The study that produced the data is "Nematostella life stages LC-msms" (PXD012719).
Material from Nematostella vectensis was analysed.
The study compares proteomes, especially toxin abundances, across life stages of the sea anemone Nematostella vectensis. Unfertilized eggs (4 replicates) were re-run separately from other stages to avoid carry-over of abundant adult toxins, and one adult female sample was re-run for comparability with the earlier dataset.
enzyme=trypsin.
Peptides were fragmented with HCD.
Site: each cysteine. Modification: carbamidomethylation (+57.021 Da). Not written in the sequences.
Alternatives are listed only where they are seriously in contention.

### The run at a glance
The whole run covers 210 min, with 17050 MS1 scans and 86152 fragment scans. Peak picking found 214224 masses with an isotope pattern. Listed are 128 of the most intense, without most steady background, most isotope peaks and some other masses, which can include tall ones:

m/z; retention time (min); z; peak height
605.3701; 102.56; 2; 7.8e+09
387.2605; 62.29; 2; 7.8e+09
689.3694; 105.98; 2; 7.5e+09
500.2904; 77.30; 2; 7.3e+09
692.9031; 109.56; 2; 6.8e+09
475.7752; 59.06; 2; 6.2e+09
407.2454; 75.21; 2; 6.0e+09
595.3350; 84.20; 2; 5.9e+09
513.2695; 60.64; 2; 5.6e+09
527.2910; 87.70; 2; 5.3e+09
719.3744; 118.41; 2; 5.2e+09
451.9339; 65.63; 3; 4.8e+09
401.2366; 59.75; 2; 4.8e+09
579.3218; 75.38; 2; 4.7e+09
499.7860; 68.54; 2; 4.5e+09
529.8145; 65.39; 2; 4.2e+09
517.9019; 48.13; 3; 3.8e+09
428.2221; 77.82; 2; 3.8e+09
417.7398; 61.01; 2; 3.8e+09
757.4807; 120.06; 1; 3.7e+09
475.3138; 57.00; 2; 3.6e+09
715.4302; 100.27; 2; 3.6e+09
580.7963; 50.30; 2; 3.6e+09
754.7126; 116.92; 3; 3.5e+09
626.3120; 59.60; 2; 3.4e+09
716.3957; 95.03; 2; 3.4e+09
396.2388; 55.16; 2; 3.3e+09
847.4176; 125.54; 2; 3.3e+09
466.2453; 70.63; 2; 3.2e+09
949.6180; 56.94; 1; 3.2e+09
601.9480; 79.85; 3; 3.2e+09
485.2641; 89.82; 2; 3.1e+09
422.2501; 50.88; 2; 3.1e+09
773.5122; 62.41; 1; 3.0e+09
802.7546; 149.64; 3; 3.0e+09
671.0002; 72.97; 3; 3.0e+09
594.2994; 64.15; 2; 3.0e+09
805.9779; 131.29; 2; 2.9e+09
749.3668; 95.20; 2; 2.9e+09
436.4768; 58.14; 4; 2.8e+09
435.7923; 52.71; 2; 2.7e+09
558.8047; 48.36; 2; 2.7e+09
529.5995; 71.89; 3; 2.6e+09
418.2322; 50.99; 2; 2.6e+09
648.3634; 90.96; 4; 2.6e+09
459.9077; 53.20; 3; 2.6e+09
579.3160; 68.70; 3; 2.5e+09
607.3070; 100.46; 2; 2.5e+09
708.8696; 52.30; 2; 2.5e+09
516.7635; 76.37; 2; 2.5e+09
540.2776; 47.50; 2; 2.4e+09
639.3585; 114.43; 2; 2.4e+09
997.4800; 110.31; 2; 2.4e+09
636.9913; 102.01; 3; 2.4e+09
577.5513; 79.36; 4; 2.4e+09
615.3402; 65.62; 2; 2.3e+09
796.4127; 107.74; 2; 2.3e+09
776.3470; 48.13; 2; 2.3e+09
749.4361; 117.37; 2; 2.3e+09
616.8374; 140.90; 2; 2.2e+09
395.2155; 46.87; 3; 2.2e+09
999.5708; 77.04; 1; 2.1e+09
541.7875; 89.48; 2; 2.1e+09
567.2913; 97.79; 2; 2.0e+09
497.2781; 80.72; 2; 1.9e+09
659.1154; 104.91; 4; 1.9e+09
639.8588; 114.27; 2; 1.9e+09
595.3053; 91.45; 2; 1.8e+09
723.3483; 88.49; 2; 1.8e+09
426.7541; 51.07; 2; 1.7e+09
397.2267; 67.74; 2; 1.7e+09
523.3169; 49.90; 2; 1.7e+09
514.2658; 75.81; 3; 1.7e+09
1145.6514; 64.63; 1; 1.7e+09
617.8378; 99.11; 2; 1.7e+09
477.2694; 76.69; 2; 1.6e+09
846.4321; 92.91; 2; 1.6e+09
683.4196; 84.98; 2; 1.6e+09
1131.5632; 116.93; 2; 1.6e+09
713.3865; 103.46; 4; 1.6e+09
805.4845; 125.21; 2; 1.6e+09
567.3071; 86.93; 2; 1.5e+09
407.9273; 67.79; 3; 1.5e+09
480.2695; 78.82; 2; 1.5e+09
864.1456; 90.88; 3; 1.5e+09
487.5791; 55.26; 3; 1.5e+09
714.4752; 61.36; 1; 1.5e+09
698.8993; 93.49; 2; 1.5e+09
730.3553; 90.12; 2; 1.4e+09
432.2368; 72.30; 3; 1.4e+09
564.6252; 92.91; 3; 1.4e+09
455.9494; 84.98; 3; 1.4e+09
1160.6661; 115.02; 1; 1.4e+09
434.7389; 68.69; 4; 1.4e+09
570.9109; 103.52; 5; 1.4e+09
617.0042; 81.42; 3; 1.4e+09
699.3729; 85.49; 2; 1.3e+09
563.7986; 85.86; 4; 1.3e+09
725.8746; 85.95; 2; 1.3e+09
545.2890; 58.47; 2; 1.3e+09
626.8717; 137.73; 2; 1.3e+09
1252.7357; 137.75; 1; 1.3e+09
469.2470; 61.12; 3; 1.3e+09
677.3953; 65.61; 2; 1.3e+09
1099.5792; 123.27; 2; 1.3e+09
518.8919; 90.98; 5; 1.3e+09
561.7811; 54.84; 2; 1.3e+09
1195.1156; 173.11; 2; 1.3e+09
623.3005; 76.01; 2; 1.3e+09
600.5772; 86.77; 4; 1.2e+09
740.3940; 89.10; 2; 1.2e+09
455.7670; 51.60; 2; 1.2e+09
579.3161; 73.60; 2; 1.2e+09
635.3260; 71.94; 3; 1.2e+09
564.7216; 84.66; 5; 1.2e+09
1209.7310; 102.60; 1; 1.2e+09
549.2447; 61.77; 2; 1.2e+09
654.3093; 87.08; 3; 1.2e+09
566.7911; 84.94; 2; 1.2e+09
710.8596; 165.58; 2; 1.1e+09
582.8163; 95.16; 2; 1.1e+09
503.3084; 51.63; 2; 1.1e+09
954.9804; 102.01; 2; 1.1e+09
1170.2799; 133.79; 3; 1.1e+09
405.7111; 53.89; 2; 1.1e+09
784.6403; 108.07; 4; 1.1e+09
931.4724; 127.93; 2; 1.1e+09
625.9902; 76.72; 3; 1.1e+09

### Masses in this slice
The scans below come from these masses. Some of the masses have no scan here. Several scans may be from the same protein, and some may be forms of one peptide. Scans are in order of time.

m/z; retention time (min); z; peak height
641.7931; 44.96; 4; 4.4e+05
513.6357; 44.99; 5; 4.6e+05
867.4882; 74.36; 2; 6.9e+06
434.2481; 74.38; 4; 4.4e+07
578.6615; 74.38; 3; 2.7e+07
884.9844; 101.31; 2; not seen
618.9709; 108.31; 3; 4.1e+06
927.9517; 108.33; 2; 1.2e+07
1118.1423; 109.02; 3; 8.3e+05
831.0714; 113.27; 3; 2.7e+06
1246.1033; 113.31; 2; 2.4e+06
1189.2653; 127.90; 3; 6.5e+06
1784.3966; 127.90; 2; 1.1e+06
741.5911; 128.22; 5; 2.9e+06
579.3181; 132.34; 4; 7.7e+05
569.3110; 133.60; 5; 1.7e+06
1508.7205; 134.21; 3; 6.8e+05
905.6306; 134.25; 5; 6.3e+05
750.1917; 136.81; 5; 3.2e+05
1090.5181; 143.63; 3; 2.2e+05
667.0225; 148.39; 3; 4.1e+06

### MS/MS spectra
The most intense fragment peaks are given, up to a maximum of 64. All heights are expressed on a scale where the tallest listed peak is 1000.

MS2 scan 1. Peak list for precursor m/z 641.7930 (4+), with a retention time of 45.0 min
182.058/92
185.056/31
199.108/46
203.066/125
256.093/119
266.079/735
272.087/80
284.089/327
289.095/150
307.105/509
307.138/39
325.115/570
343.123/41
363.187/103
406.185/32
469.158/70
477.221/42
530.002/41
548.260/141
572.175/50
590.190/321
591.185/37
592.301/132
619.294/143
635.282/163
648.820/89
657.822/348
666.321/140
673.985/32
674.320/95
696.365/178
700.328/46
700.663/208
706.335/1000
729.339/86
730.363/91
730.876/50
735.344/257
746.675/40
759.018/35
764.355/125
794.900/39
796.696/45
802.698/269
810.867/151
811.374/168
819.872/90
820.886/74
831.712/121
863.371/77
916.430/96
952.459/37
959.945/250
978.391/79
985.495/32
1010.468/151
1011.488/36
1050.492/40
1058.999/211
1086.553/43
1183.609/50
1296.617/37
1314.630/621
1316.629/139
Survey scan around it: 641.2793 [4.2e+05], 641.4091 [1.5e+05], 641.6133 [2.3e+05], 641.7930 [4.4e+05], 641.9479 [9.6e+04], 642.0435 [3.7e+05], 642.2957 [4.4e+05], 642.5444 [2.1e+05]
ID: ASDSSPTSNEEKPKKDEDAAAACR (confidence 99%)
Peak assignments:
182.058/92 "?"
185.056/31 "internal SD-H2O"
199.108/46 "internal PT"
203.066/125 "internal SD"
256.093/119 "b3-H2O"
266.079/735 "?"
272.087/80 "?"
284.089/327 "?"
289.095/150 "?"
307.105/509 "?"
307.138/39 "?"
325.115/570 "?"
343.123/41 "b4-H2O"
363.187/103 "?"
406.185/32 "y3"
469.158/70 "?"
477.221/42 "y4"
530.002/41 "?"
548.260/141 "y5"
572.175/50 "?"
590.190/321 "?"
591.185/37 "?"
592.301/132 "?"
619.294/143 "y6"
635.282/163 "?"
648.820/89 "?"
657.822/348 "?"
666.321/140 "y12++"
673.985/32 "y18+++"
674.320/95 "?"
696.365/178 "?"
700.328/46 "?"
700.663/208 "?"
706.335/1000 "y19+++"
729.339/86 "?"
730.363/91 "y13++"
730.876/50 "?"
735.344/257 "y20+++"
746.675/40 "?"
759.018/35 "?"
764.355/125 "y21+++"
794.900/39 "?"
796.696/45 "?"
802.698/269 "y22+++"
810.867/151 "?"
811.374/168 "?"
819.872/90 "?"
820.886/74 "?"
831.712/121 "y23+++"
863.371/77 "y8"
916.430/96 "y16++"
952.459/37 "?"
959.945/250 "y17++"
978.391/79 "y9"
985.495/32 "?"
1010.468/151 "y18++"
1011.488/36 "?"
1050.492/40 "y19-NH3++"
1058.999/211 "y19++"
1086.553/43 "?"
1183.609/50 "?"
1296.617/37 "?"
1314.630/621 "?"
1316.629/139 "?"

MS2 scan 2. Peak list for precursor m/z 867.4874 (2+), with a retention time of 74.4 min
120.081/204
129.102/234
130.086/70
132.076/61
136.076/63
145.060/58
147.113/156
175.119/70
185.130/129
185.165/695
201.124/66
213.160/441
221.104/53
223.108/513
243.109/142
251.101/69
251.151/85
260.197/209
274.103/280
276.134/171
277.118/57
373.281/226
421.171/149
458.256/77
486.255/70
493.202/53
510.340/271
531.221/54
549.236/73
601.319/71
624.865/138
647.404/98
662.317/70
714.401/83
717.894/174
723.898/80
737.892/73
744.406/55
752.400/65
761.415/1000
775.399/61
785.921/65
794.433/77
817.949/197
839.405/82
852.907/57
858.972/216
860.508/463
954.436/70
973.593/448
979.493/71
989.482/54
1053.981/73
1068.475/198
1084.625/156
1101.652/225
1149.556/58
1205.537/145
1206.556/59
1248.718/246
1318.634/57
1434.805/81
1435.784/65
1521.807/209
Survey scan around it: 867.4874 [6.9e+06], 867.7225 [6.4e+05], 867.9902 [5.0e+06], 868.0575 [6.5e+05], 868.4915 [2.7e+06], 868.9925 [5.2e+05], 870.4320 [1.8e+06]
ID: VLSGEFQIVNHHLLK (confidence 99%)
Peak assignments:
120.081/204 "Imm-F"
129.102/234 "y1-H2O"
130.086/70 "y1-NH3"
132.076/61 "?"
136.076/63 "?"
145.060/58 "internal SG"
147.113/156 "y1"
175.119/70 "?"
185.130/129 "?"
185.165/695 "a2"
201.124/66 "internal LS"
213.160/441 "b2"
221.104/53 "?"
223.108/513 "?"
243.109/142 "?"
251.101/69 "?"
251.151/85 "internal HL"
260.197/209 "y2"
274.103/280 "internal SGE"
276.134/171 "internal FQ"
277.118/57 "internal EF"
373.281/226 "y3"
421.171/149 "internal SGEF"
458.256/77 "?"
486.255/70 "b5"
493.202/53 "?"
510.340/271 "y4"
531.221/54 "?"
549.236/73 "?"
601.319/71 "?"
624.865/138 "y10++"
647.404/98 "y5"
662.317/70 "?"
714.401/83 "?"
717.894/174 "y12++"
723.898/80 "?"
737.892/73 "b13++"
744.406/55 "y6-NH3"
752.400/65 "y13-H2O++"
761.415/1000 "y13++"
775.399/61 "?"
785.921/65 "b14-NH3++"
794.433/77 "b14++"
817.949/197 "y14++"
839.405/82 "?"
852.907/57 "?"
858.972/216 "p-NH3++"
860.508/463 "y7"
954.436/70 "?"
973.593/448 "y8"
979.493/71 "?"
989.482/54 "?"
1053.981/73 "?"
1068.475/198 "?"
1084.625/156 "y9-NH3"
1101.652/225 "y9"
1149.556/58 "?"
1205.537/145 "?"
1206.556/59 "?"
1248.718/246 "y10"
1318.634/57 "?"
1434.805/81 "?"
1435.784/65 "?"
1521.807/209 "y13"

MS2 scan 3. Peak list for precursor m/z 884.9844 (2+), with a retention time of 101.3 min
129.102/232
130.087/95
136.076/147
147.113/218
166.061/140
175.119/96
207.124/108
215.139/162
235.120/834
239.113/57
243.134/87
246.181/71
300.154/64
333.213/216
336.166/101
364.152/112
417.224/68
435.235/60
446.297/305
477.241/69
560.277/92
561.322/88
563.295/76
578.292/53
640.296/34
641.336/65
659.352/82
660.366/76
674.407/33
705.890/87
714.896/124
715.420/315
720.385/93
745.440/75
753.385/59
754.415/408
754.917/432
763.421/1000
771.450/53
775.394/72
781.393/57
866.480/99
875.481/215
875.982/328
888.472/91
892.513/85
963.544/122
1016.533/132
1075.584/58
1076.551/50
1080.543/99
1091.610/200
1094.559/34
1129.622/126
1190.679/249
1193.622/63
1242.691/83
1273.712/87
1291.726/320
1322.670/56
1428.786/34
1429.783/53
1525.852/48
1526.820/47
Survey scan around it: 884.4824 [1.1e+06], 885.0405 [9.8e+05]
ID: no confident match

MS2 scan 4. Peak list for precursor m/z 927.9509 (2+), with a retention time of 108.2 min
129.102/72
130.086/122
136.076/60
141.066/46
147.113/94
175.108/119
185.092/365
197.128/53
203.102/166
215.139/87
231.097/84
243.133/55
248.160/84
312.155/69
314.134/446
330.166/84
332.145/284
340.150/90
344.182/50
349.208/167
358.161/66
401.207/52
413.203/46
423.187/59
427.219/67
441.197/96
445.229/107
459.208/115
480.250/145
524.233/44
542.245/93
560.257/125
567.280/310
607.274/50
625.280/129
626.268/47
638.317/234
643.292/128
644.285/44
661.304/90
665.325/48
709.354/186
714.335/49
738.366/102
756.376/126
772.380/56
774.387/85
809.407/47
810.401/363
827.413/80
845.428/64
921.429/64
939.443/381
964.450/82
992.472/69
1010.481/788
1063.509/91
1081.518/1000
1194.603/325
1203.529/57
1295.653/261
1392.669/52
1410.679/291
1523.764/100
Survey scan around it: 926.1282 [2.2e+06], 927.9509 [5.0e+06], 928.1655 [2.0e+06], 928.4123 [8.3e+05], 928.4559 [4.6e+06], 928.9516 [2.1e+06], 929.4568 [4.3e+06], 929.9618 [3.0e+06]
ID: TTELDTLAAETAASMTTK (confidence 99%)
Peak assignments:
129.102/72 "y1-H2O"
130.086/122 "y1-NH3"
136.076/60 "?"
141.066/46 "?"
147.113/94 "y1"
175.108/119 "a2"
185.092/365 "b2-H2O"
197.128/53 "internal TL-H2O"
203.102/166 "b2"
215.139/87 "internal TL"
231.097/84 "internal TE"
243.133/55 "internal EL"
248.160/84 "y2"
312.155/69 "internal LDT-H2O"
314.134/446 "b3-H2O"
330.166/84 "internal LDT"
332.145/284 "b3"
340.150/90 "internal ELD-H2O"
344.182/50 "internal TEL"
349.208/167 "y3"
358.161/66 "internal ELD"
401.207/52 "?"
413.203/46 "?"
423.187/59 "?"
427.219/67 "b4-H2O"
441.197/96 "?"
445.229/107 "b4"
459.208/115 "internal TELD"
480.250/145 "y4"
524.233/44 "?"
542.245/93 "b5-H2O"
560.257/125 "b5"
567.280/310 "y5"
607.274/50 "?"
625.280/129 "?"
626.268/47 "?"
638.317/234 "y6"
643.292/128 "b6-H2O"
644.285/44 "?"
661.304/90 "b6"
665.325/48 "?"
709.354/186 "y7"
714.335/49 "?"
738.366/102 "?"
756.376/126 "b7-H2O"
772.380/56 "?"
774.387/85 "b7"
809.407/47 "?"
810.401/363 "y8"
827.413/80 "b8-H2O"
845.428/64 "b8"
921.429/64 "y9-H2O"
939.443/381 "y9"
964.450/82 "?"
992.472/69 "y10-H2O"
1010.481/788 "y10"
1063.509/91 "y11-H2O"
1081.518/1000 "y11"
1194.603/325 "y12"
1203.529/57 "?"
1295.653/261 "y13"
1392.669/52 "y14-H2O"
1410.679/291 "y14"
1523.764/100 "y15"

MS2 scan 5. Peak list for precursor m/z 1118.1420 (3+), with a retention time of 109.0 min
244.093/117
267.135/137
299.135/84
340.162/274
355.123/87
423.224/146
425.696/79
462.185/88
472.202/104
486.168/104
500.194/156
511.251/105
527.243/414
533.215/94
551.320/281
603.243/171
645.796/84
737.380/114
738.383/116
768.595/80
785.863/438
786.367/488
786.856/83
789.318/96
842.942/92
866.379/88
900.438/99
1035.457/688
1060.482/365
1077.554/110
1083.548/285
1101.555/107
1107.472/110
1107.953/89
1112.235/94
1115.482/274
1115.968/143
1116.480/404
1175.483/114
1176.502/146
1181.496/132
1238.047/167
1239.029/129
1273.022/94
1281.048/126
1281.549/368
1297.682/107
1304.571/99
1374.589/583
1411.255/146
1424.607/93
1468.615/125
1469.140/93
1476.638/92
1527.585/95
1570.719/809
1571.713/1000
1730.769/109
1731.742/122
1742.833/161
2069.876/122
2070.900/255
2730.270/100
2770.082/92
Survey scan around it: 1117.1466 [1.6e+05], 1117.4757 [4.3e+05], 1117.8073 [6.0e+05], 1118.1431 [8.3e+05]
ID: VEADGMWSLMCPN[Deamidated]QCPGLQDCYGEKFEK picked at isotope +2 (confidence 50%); VEADGMWSLMCPNQCPGLQ[Deamidated]DCYGEKFEK picked at isotope +2 (confidence 20%); VEADGMWSLMCPNQ[Deamidated]CPGLQDCYGEKFEK picked at isotope +2 (confidence 10%); VEADGMWSLMCPNQCPGLQDCYGEKFEK picked at isotope +3 (confidence 10%)
Either deamidation, or the instrument picked a heavier isotope.
Peak assignments, taking the likeliest candidate:
244.093/117 "internal ADG"
267.135/137 "?"
299.135/84 "?"
340.162/274 "?"
355.123/87 "?"
423.224/146 "y3"
425.696/79 "?"
462.185/88 "internal GMWS"
472.202/104 "b5"
486.168/104 "?"
500.194/156 "?"
511.251/105 "internal PGLQD"
527.243/414 "?"
533.215/94 "?"
551.320/281 "y4"
603.243/171 "b6"
645.796/84 "?"
737.380/114 "y6"
738.383/116 "y6 13C"
768.595/80 "?"
785.863/438 "y13++"
786.367/488 "y13++ 13C"
786.856/83 "?"
789.318/96 "b7"
842.942/92 "?"
866.379/88 "?"
900.438/99 "y7"
1035.457/688 "?"
1060.482/365 "y8"
1077.554/110 "?"
1083.548/285 "?"
1101.555/107 "?"
1107.472/110 "y18-NH3++"
1107.953/89 "?"
1112.235/94 "?"
1115.482/274 "?"
1115.968/143 "y18++"
1116.480/404 "?"
1175.483/114 "y9"
1176.502/146 "?"
1181.496/132 "y19++"
1238.047/167 "y20++"
1239.029/129 "?"
1273.022/94 "y21-NH3++"
1281.048/126 "?"
1281.549/368 "y21++"
1297.682/107 "?"
1304.571/99 "?"
1374.589/583 "y22++"
1411.255/146 "?"
1424.607/93 "?"
1468.615/125 "y24++"
1469.140/93 "?"
1476.638/92 "?"
1527.585/95 "?"
1570.719/809 "y13"
1571.713/1000 "y13 13C"
1730.769/109 "y14"
1731.742/122 "?"
1742.833/161 "?"
2069.876/122 "?"
2070.900/255 "y17"
2730.270/100 "?"
2770.082/92 "?"

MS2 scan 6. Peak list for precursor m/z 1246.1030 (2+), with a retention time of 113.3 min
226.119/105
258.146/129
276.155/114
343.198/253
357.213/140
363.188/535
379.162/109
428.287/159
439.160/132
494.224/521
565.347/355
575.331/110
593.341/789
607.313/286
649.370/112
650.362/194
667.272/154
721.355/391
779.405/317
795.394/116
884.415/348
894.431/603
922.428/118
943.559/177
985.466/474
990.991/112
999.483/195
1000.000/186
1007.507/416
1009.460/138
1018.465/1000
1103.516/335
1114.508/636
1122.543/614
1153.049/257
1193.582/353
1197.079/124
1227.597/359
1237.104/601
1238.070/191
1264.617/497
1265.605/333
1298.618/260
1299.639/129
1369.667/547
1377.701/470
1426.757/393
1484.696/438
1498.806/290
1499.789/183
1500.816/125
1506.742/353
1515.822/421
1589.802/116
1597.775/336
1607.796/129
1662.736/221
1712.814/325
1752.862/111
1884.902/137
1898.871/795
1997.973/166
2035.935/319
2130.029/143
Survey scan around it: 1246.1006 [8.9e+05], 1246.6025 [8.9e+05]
ID: VSVGIHGEDIDAAIETYNLMSEK (confidence 99%)
Peak assignments:
226.119/105 "?"
258.146/129 "y2-H2O"
276.155/114 "y2"
343.198/253 "b4"
357.213/140 "internal SVGI"
363.188/535 "y3"
379.162/109 "internal TYN"
428.287/159 "?"
439.160/132 "internal HGED"
494.224/521 "y4"
565.347/355 "a6"
575.331/110 "b6-H2O"
593.341/789 "b6"
607.313/286 "y5"
649.370/112 "?"
650.362/194 "b7"
667.272/154 "?"
721.355/391 "y6"
779.405/317 "b8"
795.394/116 "b16-H2O++"
884.415/348 "y7"
894.431/603 "b9"
922.428/118 "?"
943.559/177 "?"
985.466/474 "y8"
990.991/112 "b19-NH3++"
999.483/195 "?"
1000.000/186 "?"
1007.507/416 "b10"
1009.460/138 "y18-H2O++"
1018.465/1000 "y18++"
1103.516/335 "y20++"
1114.508/636 "y9"
1122.543/614 "b11"
1153.049/257 "y21++"
1193.582/353 "b12"
1197.079/124 "?"
1227.597/359 "y10"
1237.104/601 "p-H2O++"
1238.070/191 "?"
1264.617/497 "b13"
1265.605/333 "?"
1298.618/260 "y11"
1299.639/129 "?"
1369.667/547 "y12"
1377.701/470 "b14"
1426.757/393 "?"
1484.696/438 "y13"
1498.806/290 "?"
1499.789/183 "?"
1500.816/125 "?"
1506.742/353 "b15"
1515.822/421 "?"
1589.802/116 "?"
1597.775/336 "y14"
1607.796/129 "b16"
1662.736/221 "?"
1712.814/325 "y15"
1752.862/111 "?"
1884.902/137 "b18"
1898.871/795 "y17"
1997.973/166 "b19"
2035.935/319 "y18"
2130.029/143 "?"

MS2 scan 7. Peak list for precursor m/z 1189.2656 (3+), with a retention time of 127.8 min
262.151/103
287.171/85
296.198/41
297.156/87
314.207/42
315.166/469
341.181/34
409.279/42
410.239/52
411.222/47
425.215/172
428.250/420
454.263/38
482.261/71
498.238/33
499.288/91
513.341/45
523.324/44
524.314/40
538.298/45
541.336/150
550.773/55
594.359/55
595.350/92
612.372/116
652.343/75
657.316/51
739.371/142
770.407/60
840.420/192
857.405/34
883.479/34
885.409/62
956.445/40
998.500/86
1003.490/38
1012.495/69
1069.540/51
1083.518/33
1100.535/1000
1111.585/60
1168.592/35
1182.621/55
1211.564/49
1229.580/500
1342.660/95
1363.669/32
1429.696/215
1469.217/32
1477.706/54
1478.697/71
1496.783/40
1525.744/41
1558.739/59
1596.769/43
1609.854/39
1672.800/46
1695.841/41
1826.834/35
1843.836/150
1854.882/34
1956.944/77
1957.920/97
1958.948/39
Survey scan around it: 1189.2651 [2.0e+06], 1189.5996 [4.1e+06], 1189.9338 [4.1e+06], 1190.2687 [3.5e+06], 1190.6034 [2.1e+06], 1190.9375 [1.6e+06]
ID: NSLLIAPMPTASTAQILGNNESIEPYTSNIYSR (confidence 99%)
Peak assignments:
262.151/103 "y2"
287.171/85 "a3"
296.198/41 "internal SLL-H2O"
297.156/87 "b3-H2O"
314.207/42 "internal SLL"
315.166/469 "b3"
341.181/34 "?"
409.279/42 "?"
410.239/52 "b4-H2O"
411.222/47 "b4-NH3"
425.215/172 "y3"
428.250/420 "b4"
454.263/38 "?"
482.261/71 "?"
498.238/33 "internal PMPTA"
499.288/91 "?"
513.341/45 "a5"
523.324/44 "b5-H2O"
524.314/40 "b5-NH3"
538.298/45 "y4"
541.336/150 "b5"
550.773/55 "y9++"
594.359/55 "b6-H2O"
595.350/92 "b6-NH3"
612.372/116 "b6"
652.343/75 "y5"
657.316/51 "?"
739.371/142 "y6"
770.407/60 "?"
840.420/192 "y7"
857.405/34 "?"
883.479/34 "?"
885.409/62 "y15-NH3++"
956.445/40 "?"
998.500/86 "?"
1003.490/38 "y8"
1012.495/69 "?"
1069.540/51 "?"
1083.518/33 "y9-NH3"
1100.535/1000 "y9"
1111.585/60 "?"
1168.592/35 "?"
1182.621/55 "?"
1211.564/49 "y10-H2O"
1229.580/500 "y10"
1342.660/95 "y11"
1363.669/32 "y25++"
1429.696/215 "y12"
1469.217/32 "?"
1477.706/54 "y27++"
1478.697/71 "?"
1496.783/40 "b15"
1525.744/41 "?"
1558.739/59 "y13"
1596.769/43 "?"
1609.854/39 "b16"
1672.800/46 "?"
1695.841/41 "?"
1826.834/35 "y16-NH3"
1843.836/150 "y16"
1854.882/34 "?"
1956.944/77 "y17"
1957.920/97 "?"
1958.948/39 "?"

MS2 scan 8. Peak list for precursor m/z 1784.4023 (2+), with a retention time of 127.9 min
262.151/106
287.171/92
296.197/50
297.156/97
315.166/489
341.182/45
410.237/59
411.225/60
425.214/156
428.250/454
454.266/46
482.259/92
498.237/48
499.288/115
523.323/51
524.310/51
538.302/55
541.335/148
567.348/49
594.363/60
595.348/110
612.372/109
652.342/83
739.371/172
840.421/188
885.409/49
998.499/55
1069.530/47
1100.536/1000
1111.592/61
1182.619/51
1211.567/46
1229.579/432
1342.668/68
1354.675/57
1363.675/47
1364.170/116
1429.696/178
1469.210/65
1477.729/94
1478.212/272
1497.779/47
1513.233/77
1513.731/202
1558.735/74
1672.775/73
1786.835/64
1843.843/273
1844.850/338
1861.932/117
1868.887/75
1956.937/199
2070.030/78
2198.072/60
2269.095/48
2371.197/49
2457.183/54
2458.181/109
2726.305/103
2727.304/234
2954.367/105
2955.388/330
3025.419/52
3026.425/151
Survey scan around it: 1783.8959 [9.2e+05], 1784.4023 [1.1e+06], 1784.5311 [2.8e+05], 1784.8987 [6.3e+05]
ID: NSLLIAPMPTASTAQ[Deamidated]ILGNNESIEPYTSNIYSR picked at isotope +1 (confidence 80%); NSLLIAPMPTASTAQILGNNESIEPYTSNIYSR picked at isotope +2 (confidence 10%)
Either deamidation, or the instrument picked a heavier isotope.
Peak assignments, taking the likeliest candidate:
262.151/106 "y2"
287.171/92 "a3"
296.197/50 "?"
297.156/97 "b3-H2O"
315.166/489 "b3"
341.182/45 "?"
410.237/59 "b4-H2O"
411.225/60 "b4-NH3"
425.214/156 "y3"
428.250/454 "b4"
454.266/46 "?"
482.259/92 "?"
498.237/48 "internal PMPTA"
499.288/115 "?"
523.323/51 "b5-H2O"
524.310/51 "b5-NH3"
538.302/55 "y4"
541.335/148 "b5"
567.348/49 "?"
594.363/60 "b6-H2O"
595.348/110 "b6-NH3"
612.372/109 "b6"
652.342/83 "y5"
739.371/172 "y6"
840.421/188 "y7"
885.409/49 "?"
998.499/55 "?"
1069.530/47 "?"
1100.536/1000 "y9"
1111.592/61 "?"
1182.619/51 "?"
1211.567/46 "y10-H2O"
1229.579/432 "y10"
1342.668/68 "y11"
1354.675/57 "?"
1363.675/47 "?"
1364.170/116 "y25++"
1429.696/178 "y12"
1469.210/65 "y27-H2O++"
1477.729/94 "?"
1478.212/272 "y27++"
1497.779/47 "b15"
1513.233/77 "?"
1513.731/202 "y28++"
1558.735/74 "y13"
1672.775/73 "y14"
1786.835/64 "y15"
1843.843/273 "y16"
1844.850/338 "y16 13C"
1861.932/117 "?"
1868.887/75 "?"
1956.937/199 "y17"
2070.030/78 "y18"
2198.072/60 "?"
2269.095/48 "?"
2371.197/49 "?"
2457.183/54 "?"
2458.181/109 "y22"
2726.305/103 "?"
2727.304/234 "?"
2954.367/105 "?"
2955.388/330 "y27"
3025.419/52 "?"
3026.425/151 "y28"

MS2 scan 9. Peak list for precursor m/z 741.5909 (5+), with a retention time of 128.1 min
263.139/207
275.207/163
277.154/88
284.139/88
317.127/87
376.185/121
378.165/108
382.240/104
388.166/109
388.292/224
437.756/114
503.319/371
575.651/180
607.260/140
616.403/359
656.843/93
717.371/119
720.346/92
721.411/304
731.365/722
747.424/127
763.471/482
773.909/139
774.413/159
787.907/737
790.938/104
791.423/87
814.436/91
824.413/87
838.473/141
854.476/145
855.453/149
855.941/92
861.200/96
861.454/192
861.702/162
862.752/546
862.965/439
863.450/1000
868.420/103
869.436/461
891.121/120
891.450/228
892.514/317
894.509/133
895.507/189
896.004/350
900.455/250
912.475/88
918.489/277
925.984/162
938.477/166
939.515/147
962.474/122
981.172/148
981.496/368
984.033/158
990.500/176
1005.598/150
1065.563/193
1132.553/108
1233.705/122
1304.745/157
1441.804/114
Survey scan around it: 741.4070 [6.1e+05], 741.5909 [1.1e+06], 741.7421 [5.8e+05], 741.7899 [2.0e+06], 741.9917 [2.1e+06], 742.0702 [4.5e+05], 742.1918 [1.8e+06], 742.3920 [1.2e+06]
ID: YVDQGGNKRPGAFAIYLEPWHADILEFLDLKK (confidence 99%)
Peak assignments:
263.139/207 "b2"
275.207/163 "y2"
277.154/88 "internal IY"
284.139/88 "internal PW"
317.127/87 "?"
376.185/121 "internal FLD"
378.165/108 "b3"
382.240/104 "y6++"
388.166/109 "?"
388.292/224 "y3"
437.756/114 "y7-H2O++"
503.319/371 "y4"
575.651/180 "y14+++"
607.260/140 "internal PWHAD"
616.403/359 "y5"
656.843/93 "?"
717.371/119 "?"
720.346/92 "internal PWHADI"
721.411/304 "y12++"
731.365/722 "b14++"
747.424/127 "?"
763.471/482 "y6"
773.909/139 "?"
774.413/159 "?"
787.907/737 "b15++"
790.938/104 "?"
791.423/87 "?"
814.436/91 "?"
824.413/87 "b22+++"
838.473/141 "?"
854.476/145 "?"
855.453/149 "?"
855.941/92 "?"
861.200/96 "?"
861.454/192 "?"
861.702/162 "?"
862.752/546 "b23+++"
862.965/439 "y14++"
863.450/1000 "?"
868.420/103 "?"
869.436/461 "b16++"
891.121/120 "?"
891.450/228 "?"
892.514/317 "y7"
894.509/133 "?"
895.507/189 "?"
896.004/350 "?"
900.455/250 "b24+++"
912.475/88 "?"
918.489/277 "y15-H2O++"
925.984/162 "b17++"
938.477/166 "?"
939.515/147 "?"
962.474/122 "?"
981.172/148 "?"
981.496/368 "b18-H2O++"
984.033/158 "y16++"
990.500/176 "b18++"
1005.598/150 "y8"
1065.563/193 "y17++"
1132.553/108 "?"
1233.705/122 "y10"
1304.745/157 "y11"
1441.804/114 "y12"

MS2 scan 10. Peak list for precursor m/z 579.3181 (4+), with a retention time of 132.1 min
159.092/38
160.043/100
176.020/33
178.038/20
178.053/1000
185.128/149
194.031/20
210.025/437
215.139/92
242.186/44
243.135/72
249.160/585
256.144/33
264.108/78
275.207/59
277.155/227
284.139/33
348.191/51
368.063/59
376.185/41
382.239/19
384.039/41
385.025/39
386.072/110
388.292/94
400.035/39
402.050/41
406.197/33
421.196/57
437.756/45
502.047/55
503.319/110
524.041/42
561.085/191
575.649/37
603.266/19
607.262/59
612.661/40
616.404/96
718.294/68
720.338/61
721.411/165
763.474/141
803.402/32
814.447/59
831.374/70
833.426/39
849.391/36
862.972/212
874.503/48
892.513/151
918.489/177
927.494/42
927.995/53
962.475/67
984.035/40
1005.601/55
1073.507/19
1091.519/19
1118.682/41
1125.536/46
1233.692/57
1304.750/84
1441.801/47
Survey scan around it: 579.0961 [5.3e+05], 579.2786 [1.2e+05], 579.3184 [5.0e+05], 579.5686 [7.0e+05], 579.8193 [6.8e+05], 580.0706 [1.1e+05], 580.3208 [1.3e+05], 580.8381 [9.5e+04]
Compared with scan 9, this peptide measures about 1389.67 Da lighter. Recurring here: that scan's y7, y8, y11, y12, y12++, y14++, y14+++ and y16++.
ID: AIYLEPWHADILEFLDLKK (confidence 99%)
Peak assignments:
159.092/38 "Imm-W"
160.043/100 "?"
176.020/33 "?"
178.038/20 "?"
178.053/1000 "?"
185.128/149 "b2"
194.031/20 "?"
210.025/437 "?"
215.139/92 "?"
242.186/44 "?"
243.135/72 "?"
249.160/585 "?"
256.144/33 "?"
264.108/78 "?"
275.207/59 "y2"
277.155/227 "?"
284.139/33 "?"
348.191/51 "b3"
368.063/59 "?"
376.185/41 "internal FLD"
382.239/19 "y6++"
384.039/41 "?"
385.025/39 "?"
386.072/110 "?"
388.292/94 "y3"
400.035/39 "?"
402.050/41 "?"
406.197/33 "internal YLE"
421.196/57 "internal PWH"
437.756/45 "y7-H2O++"
502.047/55 "?"
503.319/110 "y4"
524.041/42 "?"
561.085/191 "?"
575.649/37 "y14+++"
603.266/19 "?"
607.262/59 "internal PWHAD"
612.661/40 "?"
616.404/96 "y5"
718.294/68 "?"
720.338/61 "?"
721.411/165 "y12++"
763.474/141 "y6"
803.402/32 "?"
814.447/59 "y13++"
831.374/70 "?"
833.426/39 "?"
849.391/36 "?"
862.972/212 "y14++"
874.503/48 "y7-H2O"
892.513/151 "y7"
918.489/177 "y15-H2O++"
927.494/42 "y15++"
927.995/53 "y15++ 13C"
962.475/67 "?"
984.035/40 "y16++"
1005.601/55 "y8"
1073.507/19 "?"
1091.519/19 "?"
1118.682/41 "y9"
1125.536/46 "?"
1233.692/57 "?"
1304.750/84 "y11"
1441.801/47 "y12"

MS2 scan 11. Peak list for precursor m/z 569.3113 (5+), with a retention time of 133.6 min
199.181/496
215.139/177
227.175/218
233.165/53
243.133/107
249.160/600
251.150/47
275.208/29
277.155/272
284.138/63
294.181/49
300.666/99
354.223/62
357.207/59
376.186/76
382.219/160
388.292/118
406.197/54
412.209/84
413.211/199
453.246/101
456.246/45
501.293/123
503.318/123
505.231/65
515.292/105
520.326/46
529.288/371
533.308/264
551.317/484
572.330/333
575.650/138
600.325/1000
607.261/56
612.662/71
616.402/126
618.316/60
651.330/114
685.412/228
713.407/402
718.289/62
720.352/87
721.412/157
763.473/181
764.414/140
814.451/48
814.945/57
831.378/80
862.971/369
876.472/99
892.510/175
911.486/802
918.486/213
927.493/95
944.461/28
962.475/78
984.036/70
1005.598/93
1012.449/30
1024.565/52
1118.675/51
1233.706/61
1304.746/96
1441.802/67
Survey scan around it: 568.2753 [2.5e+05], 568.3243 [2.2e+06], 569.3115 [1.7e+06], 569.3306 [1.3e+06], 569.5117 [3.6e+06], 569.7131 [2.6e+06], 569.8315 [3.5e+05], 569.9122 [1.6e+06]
Against scan 10, this peptide measures about 528.28 Da heavier. Recurring here: that scan's y11, y12, y12++, y13++, y14++, y14+++, y15++ and y16++. Shifted by that mass: that scan's b2 to 713.407 (b7 here), b3 to 876.472 (b8 here).
ID: RPGAFAIYLEPWHADILEFLDLKK (confidence 99%)
Peak assignments:
199.181/496 "internal IL-CO"
215.139/177 "internal LE-CO"
227.175/218 "internal IL"
233.165/53 "?"
243.133/107 "internal LE"
249.160/600 "internal IY-CO"
251.150/47 "?"
275.208/29 "y2"
277.155/272 "internal IY"
284.138/63 "internal PW"
294.181/49 "?"
300.666/99 "b6++"
354.223/62 "a4"
357.207/59 "b7++"
376.186/76 "internal FLD"
382.219/160 "b4"
388.292/118 "y3"
406.197/54 "internal YLE"
412.209/84 "?"
413.211/199 "?"
453.246/101 "?"
456.246/45 "?"
501.293/123 "a5"
503.318/123 "y4"
505.231/65 "internal EFLD"
515.292/105 "?"
520.326/46 "?"
529.288/371 "b5"
533.308/264 "?"
551.317/484 "?"
572.330/333 "a6"
575.650/138 "y14+++"
600.325/1000 "b6"
607.261/56 "internal PWHAD"
612.662/71 "?"
616.402/126 "y5"
618.316/60 "?"
651.330/114 "?"
685.412/228 "a7"
713.407/402 "b7"
718.289/62 "?"
720.352/87 "?"
721.412/157 "y12++"
763.473/181 "y6"
764.414/140 "?"
814.451/48 "y13++"
814.945/57 "y13++ 13C"
831.378/80 "?"
862.971/369 "y14++"
876.472/99 "b8"
892.510/175 "y7"
911.486/802 "?"
918.486/213 "y15-H2O++"
927.493/95 "y15++"
944.461/28 "?"
962.475/78 "?"
984.036/70 "y16++"
1005.598/93 "y8"
1012.449/30 "?"
1024.565/52 "?"
1118.675/51 "y9"
1233.706/61 "y10"
1304.746/96 "y11"
1441.802/67 "y12"

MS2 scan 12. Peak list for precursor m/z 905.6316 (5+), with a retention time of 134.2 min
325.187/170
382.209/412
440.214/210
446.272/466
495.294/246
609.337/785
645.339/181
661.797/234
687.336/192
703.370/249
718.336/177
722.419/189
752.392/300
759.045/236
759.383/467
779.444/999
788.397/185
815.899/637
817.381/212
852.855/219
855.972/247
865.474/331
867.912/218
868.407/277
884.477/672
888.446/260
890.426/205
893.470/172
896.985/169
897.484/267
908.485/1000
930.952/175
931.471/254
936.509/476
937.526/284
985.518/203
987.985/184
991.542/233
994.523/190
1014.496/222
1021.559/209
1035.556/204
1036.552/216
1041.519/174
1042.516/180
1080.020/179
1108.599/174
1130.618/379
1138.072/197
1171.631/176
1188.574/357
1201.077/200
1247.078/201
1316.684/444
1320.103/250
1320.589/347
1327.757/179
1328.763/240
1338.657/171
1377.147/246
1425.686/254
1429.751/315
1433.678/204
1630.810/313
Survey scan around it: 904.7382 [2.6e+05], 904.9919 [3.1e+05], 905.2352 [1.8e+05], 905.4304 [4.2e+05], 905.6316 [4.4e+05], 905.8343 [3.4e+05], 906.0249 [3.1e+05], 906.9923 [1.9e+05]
ID: WFTHASPTLFNAGTN[Deamidated]RPQMSSCFLLTMSDDSIEGIYGTLR picked at isotope +1 (confidence 65%); WFTHASPTLFNAGTNRPQ[Deamidated]MSSCFLLTMSDDSIEGIYGTLR picked at isotope +1 (confidence 15%); WFTHASPTLFN[Deamidated]AGTNRPQMSSCFLLTMSDDSIEGIYGTLR picked at isotope +1 (confidence 5%)
Peak assignments, taking the likeliest candidate:
325.187/170 "?"
382.209/412 "?"
440.214/210 "?"
446.272/466 "y4"
495.294/246 "?"
609.337/785 "y5"
645.339/181 "?"
661.797/234 "?"
687.336/192 "b12++"
703.370/249 "?"
718.336/177 "?"
722.419/189 "y6"
752.392/300 "?"
759.045/236 "?"
759.383/467 "?"
779.444/999 "y7"
788.397/185 "?"
815.899/637 "?"
817.381/212 "?"
852.855/219 "?"
855.972/247 "?"
865.474/331 "?"
867.912/218 "?"
868.407/277 "?"
884.477/672 "?"
888.446/260 "?"
890.426/205 "?"
893.470/172 "?"
896.985/169 "?"
897.484/267 "?"
908.485/1000 "y8"
930.952/175 "?"
931.471/254 "?"
936.509/476 "?"
937.526/284 "?"
985.518/203 "?"
987.985/184 "?"
991.542/233 "?"
994.523/190 "?"
1014.496/222 "b18++"
1021.559/209 "y9"
1035.556/204 "?"
1036.552/216 "?"
1041.519/174 "b9"
1042.516/180 "b9 13C"
1080.020/179 "b19++"
1108.599/174 "y10"
1130.618/379 "?"
1138.072/197 "?"
1171.631/176 "?"
1188.574/357 "b10"
1201.077/200 "?"
1247.078/201 "b22++"
1316.684/444 "?"
1320.103/250 "?"
1320.589/347 "b23++"
1327.757/179 "?"
1328.763/240 "?"
1338.657/171 "y12"
1377.147/246 "b24++"
1425.686/254 "y13"
1429.751/315 "?"
1433.678/204 "b25++"
1630.810/313 "?"

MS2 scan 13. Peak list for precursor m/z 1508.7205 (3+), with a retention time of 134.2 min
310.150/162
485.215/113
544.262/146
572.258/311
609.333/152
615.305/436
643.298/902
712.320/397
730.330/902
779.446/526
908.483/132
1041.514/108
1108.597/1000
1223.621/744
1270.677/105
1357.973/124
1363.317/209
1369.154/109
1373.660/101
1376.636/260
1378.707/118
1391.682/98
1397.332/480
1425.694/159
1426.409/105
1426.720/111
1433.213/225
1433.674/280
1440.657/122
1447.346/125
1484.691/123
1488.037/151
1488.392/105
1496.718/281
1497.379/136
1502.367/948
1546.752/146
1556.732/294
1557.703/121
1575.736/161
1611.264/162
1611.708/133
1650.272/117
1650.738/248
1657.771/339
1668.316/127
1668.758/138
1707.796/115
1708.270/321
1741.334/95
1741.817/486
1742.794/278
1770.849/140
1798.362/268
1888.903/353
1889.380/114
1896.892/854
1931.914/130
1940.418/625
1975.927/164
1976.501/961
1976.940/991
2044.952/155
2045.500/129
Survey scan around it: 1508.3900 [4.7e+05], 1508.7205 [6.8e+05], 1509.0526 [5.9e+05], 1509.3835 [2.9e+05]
ID: WFTHASPTLFNAGTNRPQMSSCFLLTMSDDSIEGIYGTLR picked at isotope +2 (confidence 75%); WFTHASPTLFNAGTN[Deamidated]RPQMSSCFLLTMSDDSIEGIYGTLR picked at isotope +1 (confidence 10%); none of these (confidence 15%)
Either deamidation, or the instrument picked a heavier isotope.
Peak assignments, taking the likeliest candidate:
310.150/162 "internal THA"
485.215/113 "?"
544.262/146 "a4"
572.258/311 "b4"
609.333/152 "y5"
615.305/436 "a5"
643.298/902 "b5"
712.320/397 "b6-H2O"
730.330/902 "b6"
779.446/526 "y7"
908.483/132 "y8"
1041.514/108 "b9"
1108.597/1000 "y10"
1223.621/744 "y11"
1270.677/105 "?"
1357.973/124 "?"
1363.317/209 "y37+++"
1369.154/109 "?"
1373.660/101 "b12"
1376.636/260 "b24++"
1378.707/118 "?"
1391.682/98 "?"
1397.332/480 "?"
1425.694/159 "y13"
1426.409/105 "?"
1426.720/111 "?"
1433.213/225 "?"
1433.674/280 "?"
1440.657/122 "?"
1447.346/125 "?"
1484.691/123 "?"
1488.037/151 "?"
1488.392/105 "?"
1496.718/281 "?"
1497.379/136 "?"
1502.367/948 "p-NH3+++"
1546.752/146 "y27++"
1556.732/294 "y14"
1557.703/121 "?"
1575.736/161 "?"
1611.264/162 "?"
1611.708/133 "?"
1650.272/117 "b29++"
1650.738/248 "?"
1657.771/339 "y15"
1668.316/127 "?"
1668.758/138 "?"
1707.796/115 "b30++"
1708.270/321 "?"
1741.334/95 "y31++"
1741.817/486 "?"
1742.794/278 "b31-NH3++"
1770.849/140 "y16"
1798.362/268 "?"
1888.903/353 "?"
1889.380/114 "?"
1896.892/854 "y34++"
1931.914/130 "y35-NH3++"
1940.418/625 "y35++"
1975.927/164 "y36++"
1976.501/961 "?"
1976.940/991 "?"
2044.952/155 "?"
2045.500/129 "?"

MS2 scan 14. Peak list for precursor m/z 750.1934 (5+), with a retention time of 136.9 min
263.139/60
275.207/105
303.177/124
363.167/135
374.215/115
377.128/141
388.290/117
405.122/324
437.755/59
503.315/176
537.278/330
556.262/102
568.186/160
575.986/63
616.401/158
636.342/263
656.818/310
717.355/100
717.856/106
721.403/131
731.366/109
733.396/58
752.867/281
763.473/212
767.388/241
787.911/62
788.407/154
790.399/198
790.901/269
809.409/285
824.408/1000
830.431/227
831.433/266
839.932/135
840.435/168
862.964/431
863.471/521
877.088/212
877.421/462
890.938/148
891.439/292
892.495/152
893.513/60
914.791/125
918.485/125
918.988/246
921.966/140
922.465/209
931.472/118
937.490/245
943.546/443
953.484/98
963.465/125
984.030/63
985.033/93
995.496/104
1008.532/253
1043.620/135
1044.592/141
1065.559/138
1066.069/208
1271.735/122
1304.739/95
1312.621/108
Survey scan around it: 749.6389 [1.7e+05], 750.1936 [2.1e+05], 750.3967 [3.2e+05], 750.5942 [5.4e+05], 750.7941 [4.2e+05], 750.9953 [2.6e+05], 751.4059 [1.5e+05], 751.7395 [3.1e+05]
ID: unassigned

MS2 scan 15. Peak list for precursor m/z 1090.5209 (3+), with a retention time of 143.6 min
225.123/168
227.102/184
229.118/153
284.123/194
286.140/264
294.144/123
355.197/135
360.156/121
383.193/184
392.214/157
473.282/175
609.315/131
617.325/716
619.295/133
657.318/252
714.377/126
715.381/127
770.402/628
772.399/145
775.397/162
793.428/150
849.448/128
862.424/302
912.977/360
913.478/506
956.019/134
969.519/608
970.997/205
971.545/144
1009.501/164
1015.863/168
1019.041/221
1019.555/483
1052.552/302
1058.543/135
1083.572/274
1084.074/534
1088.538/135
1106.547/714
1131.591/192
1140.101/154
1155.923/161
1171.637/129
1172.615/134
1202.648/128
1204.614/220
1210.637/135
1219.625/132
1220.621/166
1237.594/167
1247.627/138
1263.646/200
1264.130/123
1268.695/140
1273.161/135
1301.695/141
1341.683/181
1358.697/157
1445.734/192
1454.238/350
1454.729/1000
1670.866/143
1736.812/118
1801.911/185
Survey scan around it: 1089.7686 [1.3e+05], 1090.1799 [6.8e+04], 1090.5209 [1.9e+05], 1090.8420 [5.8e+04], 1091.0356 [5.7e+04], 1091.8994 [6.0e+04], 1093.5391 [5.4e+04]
ID: CSNLCTEIVEYSAPDEVAVCNLASIALNR picked at isotope +1 (confidence 55%); none of these (confidence 45%)
Peak assignments:
225.123/168 "?"
227.102/184 "?"
229.118/153 "?"
284.123/194 "?"
286.140/264 "?"
294.144/123 "?"
355.197/135 "?"
360.156/121 "?"
383.193/184 "?"
392.214/157 "?"
473.282/175 "y4"
609.315/131 "?"
617.325/716 "?"
619.295/133 "?"
657.318/252 "?"
714.377/126 "?"
715.381/127 "?"
770.402/628 "?"
772.399/145 "?"
775.397/162 "?"
793.428/150 "?"
849.448/128 "?"
862.424/302 "?"
912.977/360 "?"
913.478/506 "?"
956.019/134 "?"
969.519/608 "?"
970.997/205 "?"
971.545/144 "?"
1009.501/164 "?"
1015.863/168 "?"
1019.041/221 "?"
1019.555/483 "?"
1052.552/302 "?"
1058.543/135 "?"
1083.572/274 "?"
1084.074/534 "?"
1088.538/135 "?"
1106.547/714 "?"
1131.591/192 "y10"
1140.101/154 "?"
1155.923/161 "?"
1171.637/129 "?"
1172.615/134 "?"
1202.648/128 "?"
1204.614/220 "?"
1210.637/135 "?"
1219.625/132 "?"
1220.621/166 "?"
1237.594/167 "?"
1247.627/138 "?"
1263.646/200 "?"
1264.130/123 "?"
1268.695/140 "?"
1273.161/135 "?"
1301.695/141 "y12"
1341.683/181 "?"
1358.697/157 "?"
1445.734/192 "?"
1454.238/350 "?"
1454.729/1000 "?"
1670.866/143 "?"
1736.812/118 "?"
1801.911/185 "?"

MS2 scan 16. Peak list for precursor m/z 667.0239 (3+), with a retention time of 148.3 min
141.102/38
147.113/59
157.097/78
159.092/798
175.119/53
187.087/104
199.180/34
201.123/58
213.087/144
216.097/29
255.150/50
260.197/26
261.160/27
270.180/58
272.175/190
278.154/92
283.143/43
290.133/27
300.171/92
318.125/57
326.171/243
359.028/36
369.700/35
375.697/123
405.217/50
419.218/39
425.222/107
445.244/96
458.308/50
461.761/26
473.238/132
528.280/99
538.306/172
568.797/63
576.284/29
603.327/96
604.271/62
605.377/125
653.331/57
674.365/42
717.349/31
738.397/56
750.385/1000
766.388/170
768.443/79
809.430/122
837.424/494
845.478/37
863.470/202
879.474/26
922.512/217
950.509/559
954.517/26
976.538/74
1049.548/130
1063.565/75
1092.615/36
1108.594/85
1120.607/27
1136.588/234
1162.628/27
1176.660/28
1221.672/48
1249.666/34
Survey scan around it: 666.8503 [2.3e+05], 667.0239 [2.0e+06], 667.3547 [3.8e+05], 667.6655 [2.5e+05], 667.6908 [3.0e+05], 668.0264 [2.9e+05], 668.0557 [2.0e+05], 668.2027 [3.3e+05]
ID: ARDLFYALWIPDLFMK (confidence 99%)
Peak assignments:
141.102/38 "?"
147.113/59 "y1"
157.097/78 "?"
159.092/798 "Imm-W"
175.119/53 "?"
187.087/104 "?"
199.180/34 "?"
201.123/58 "?"
213.087/144 "internal PD"
216.097/29 "?"
255.150/50 "?"
260.197/26 "?"
261.160/27 "internal LF"
270.180/58 "?"
272.175/190 "internal LW-CO"
278.154/92 "y2"
283.143/43 "?"
290.133/27 "?"
300.171/92 "internal LW"
318.125/57 "?"
326.171/243 "internal IPD"
359.028/36 "?"
369.700/35 "?"
375.697/123 "y6++"
405.217/50 "?"
419.218/39 "b7++"
425.222/107 "y3"
445.244/96 "?"
458.308/50 "?"
461.761/26 "?"
473.238/132 "internal PDLF"
528.280/99 "?"
538.306/172 "y4"
568.797/63 "b9++"
576.284/29 "?"
603.327/96 "b5"
604.271/62 "?"
605.377/125 "?"
653.331/57 "y5"
674.365/42 "?"
717.349/31 "?"
738.397/56 "a6"
750.385/1000 "y6"
766.388/170 "b6"
768.443/79 "?"
809.430/122 "a7"
837.424/494 "b7"
845.478/37 "?"
863.470/202 "y7"
879.474/26 "?"
922.512/217 "a8"
950.509/559 "b8"
954.517/26 "?"
976.538/74 "?"
1049.548/130 "y8"
1063.565/75 "?"
1092.615/36 "?"
1108.594/85 "a9"
1120.607/27 "?"
1136.588/234 "b9"
1162.628/27 "y9"
1176.660/28 "?"
1221.672/48 "a10"
1249.666/34 "b10"

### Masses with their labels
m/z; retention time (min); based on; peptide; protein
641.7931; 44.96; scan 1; ASDSSPTSNEEKPKKDEDAAAACR; Ribonucleoside-diphosphate reductase (A7RFW8)
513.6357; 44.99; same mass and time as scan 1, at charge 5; ASDSSPTSNEEKPKKDEDAAAACR; Ribonucleoside-diphosphate reductase (A7RFW8)
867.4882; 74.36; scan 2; VLSGEFQIVNHHLLK; Ribonucleoside-diphosphate reductase (A7RFW8)
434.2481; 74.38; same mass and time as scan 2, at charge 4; VLSGEFQIVNHHLLK; Ribonucleoside-diphosphate reductase (A7RFW8)
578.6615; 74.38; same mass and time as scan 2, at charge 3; VLSGEFQIVNHHLLK; Ribonucleoside-diphosphate reductase (A7RFW8)
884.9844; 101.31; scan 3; unassigned; -
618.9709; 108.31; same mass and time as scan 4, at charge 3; TTELDTLAAETAASMTTK; Ribonucleoside-diphosphate reductase (A7RFW8)
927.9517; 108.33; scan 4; TTELDTLAAETAASMTTK; Ribonucleoside-diphosphate reductase (A7RFW8)
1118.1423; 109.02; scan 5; VEADGMWSLMCPN[Deamidated]QCPGLQDCYGEKFEK picked at isotope +2 (uncertain); Ribonucleoside-diphosphate reductase (A7RFW8)
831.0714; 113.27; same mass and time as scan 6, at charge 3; VSVGIHGEDIDAAIETYNLMSEK; Ribonucleoside-diphosphate reductase (A7RFW8)
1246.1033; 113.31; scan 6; VSVGIHGEDIDAAIETYNLMSEK; Ribonucleoside-diphosphate reductase (A7RFW8)
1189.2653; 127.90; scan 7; NSLLIAPMPTASTAQILGNNESIEPYTSNIYSR; Ribonucleoside-diphosphate reductase (A7RFW8)
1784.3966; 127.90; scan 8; NSLLIAPMPTASTAQ[Deamidated]ILGNNESIEPYTSNIYSR picked at isotope +1 (uncertain); Ribonucleoside-diphosphate reductase (A7RFW8)
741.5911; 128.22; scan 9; YVDQGGNKRPGAFAIYLEPWHADILEFLDLKK; Ribonucleoside-diphosphate reductase (A7RFW8)
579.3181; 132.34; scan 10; AIYLEPWHADILEFLDLKK; Ribonucleoside-diphosphate reductase (A7RFW8)
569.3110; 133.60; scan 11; RPGAFAIYLEPWHADILEFLDLKK; Ribonucleoside-diphosphate reductase (A7RFW8)
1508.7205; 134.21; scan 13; WFTHASPTLFNAGTNRPQMSSCFLLTMSDDSIEGIYGTLR picked at isotope +2 (uncertain); Ribonucleoside-diphosphate reductase (A7RFW8)
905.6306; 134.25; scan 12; WFTHASPTLFNAGTN[Deamidated]RPQMSSCFLLTMSDDSIEGIYGTLR picked at isotope +1 (uncertain); Ribonucleoside-diphosphate reductase (A7RFW8)
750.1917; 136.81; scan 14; unassigned; -
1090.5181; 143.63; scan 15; CSNLCTEIVEYSAPDEVAVCNLASIALNR picked at isotope +1 (uncertain); Ribonucleoside-diphosphate reductase (A7RFW8), if the peptide is right
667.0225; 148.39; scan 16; ARDLFYALWIPDLFMK; Ribonucleoside-diphosphate reductase (A7RFW8)

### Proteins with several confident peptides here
- Scans 1, 2, 4, 5, 6, 7, 8, 9, 10, 11, 12, 13 and 16: 11 peptides of Ribonucleoside-diphosphate reductase (NEMVEDRAFT_v1g158066, A7RFW8). These scans cover residues 63-80, 184-246, 295-326, 335-350, 352-379, 608-640, 642-656 and 775-798 of its 810 residues. Scan 15 may belong here too.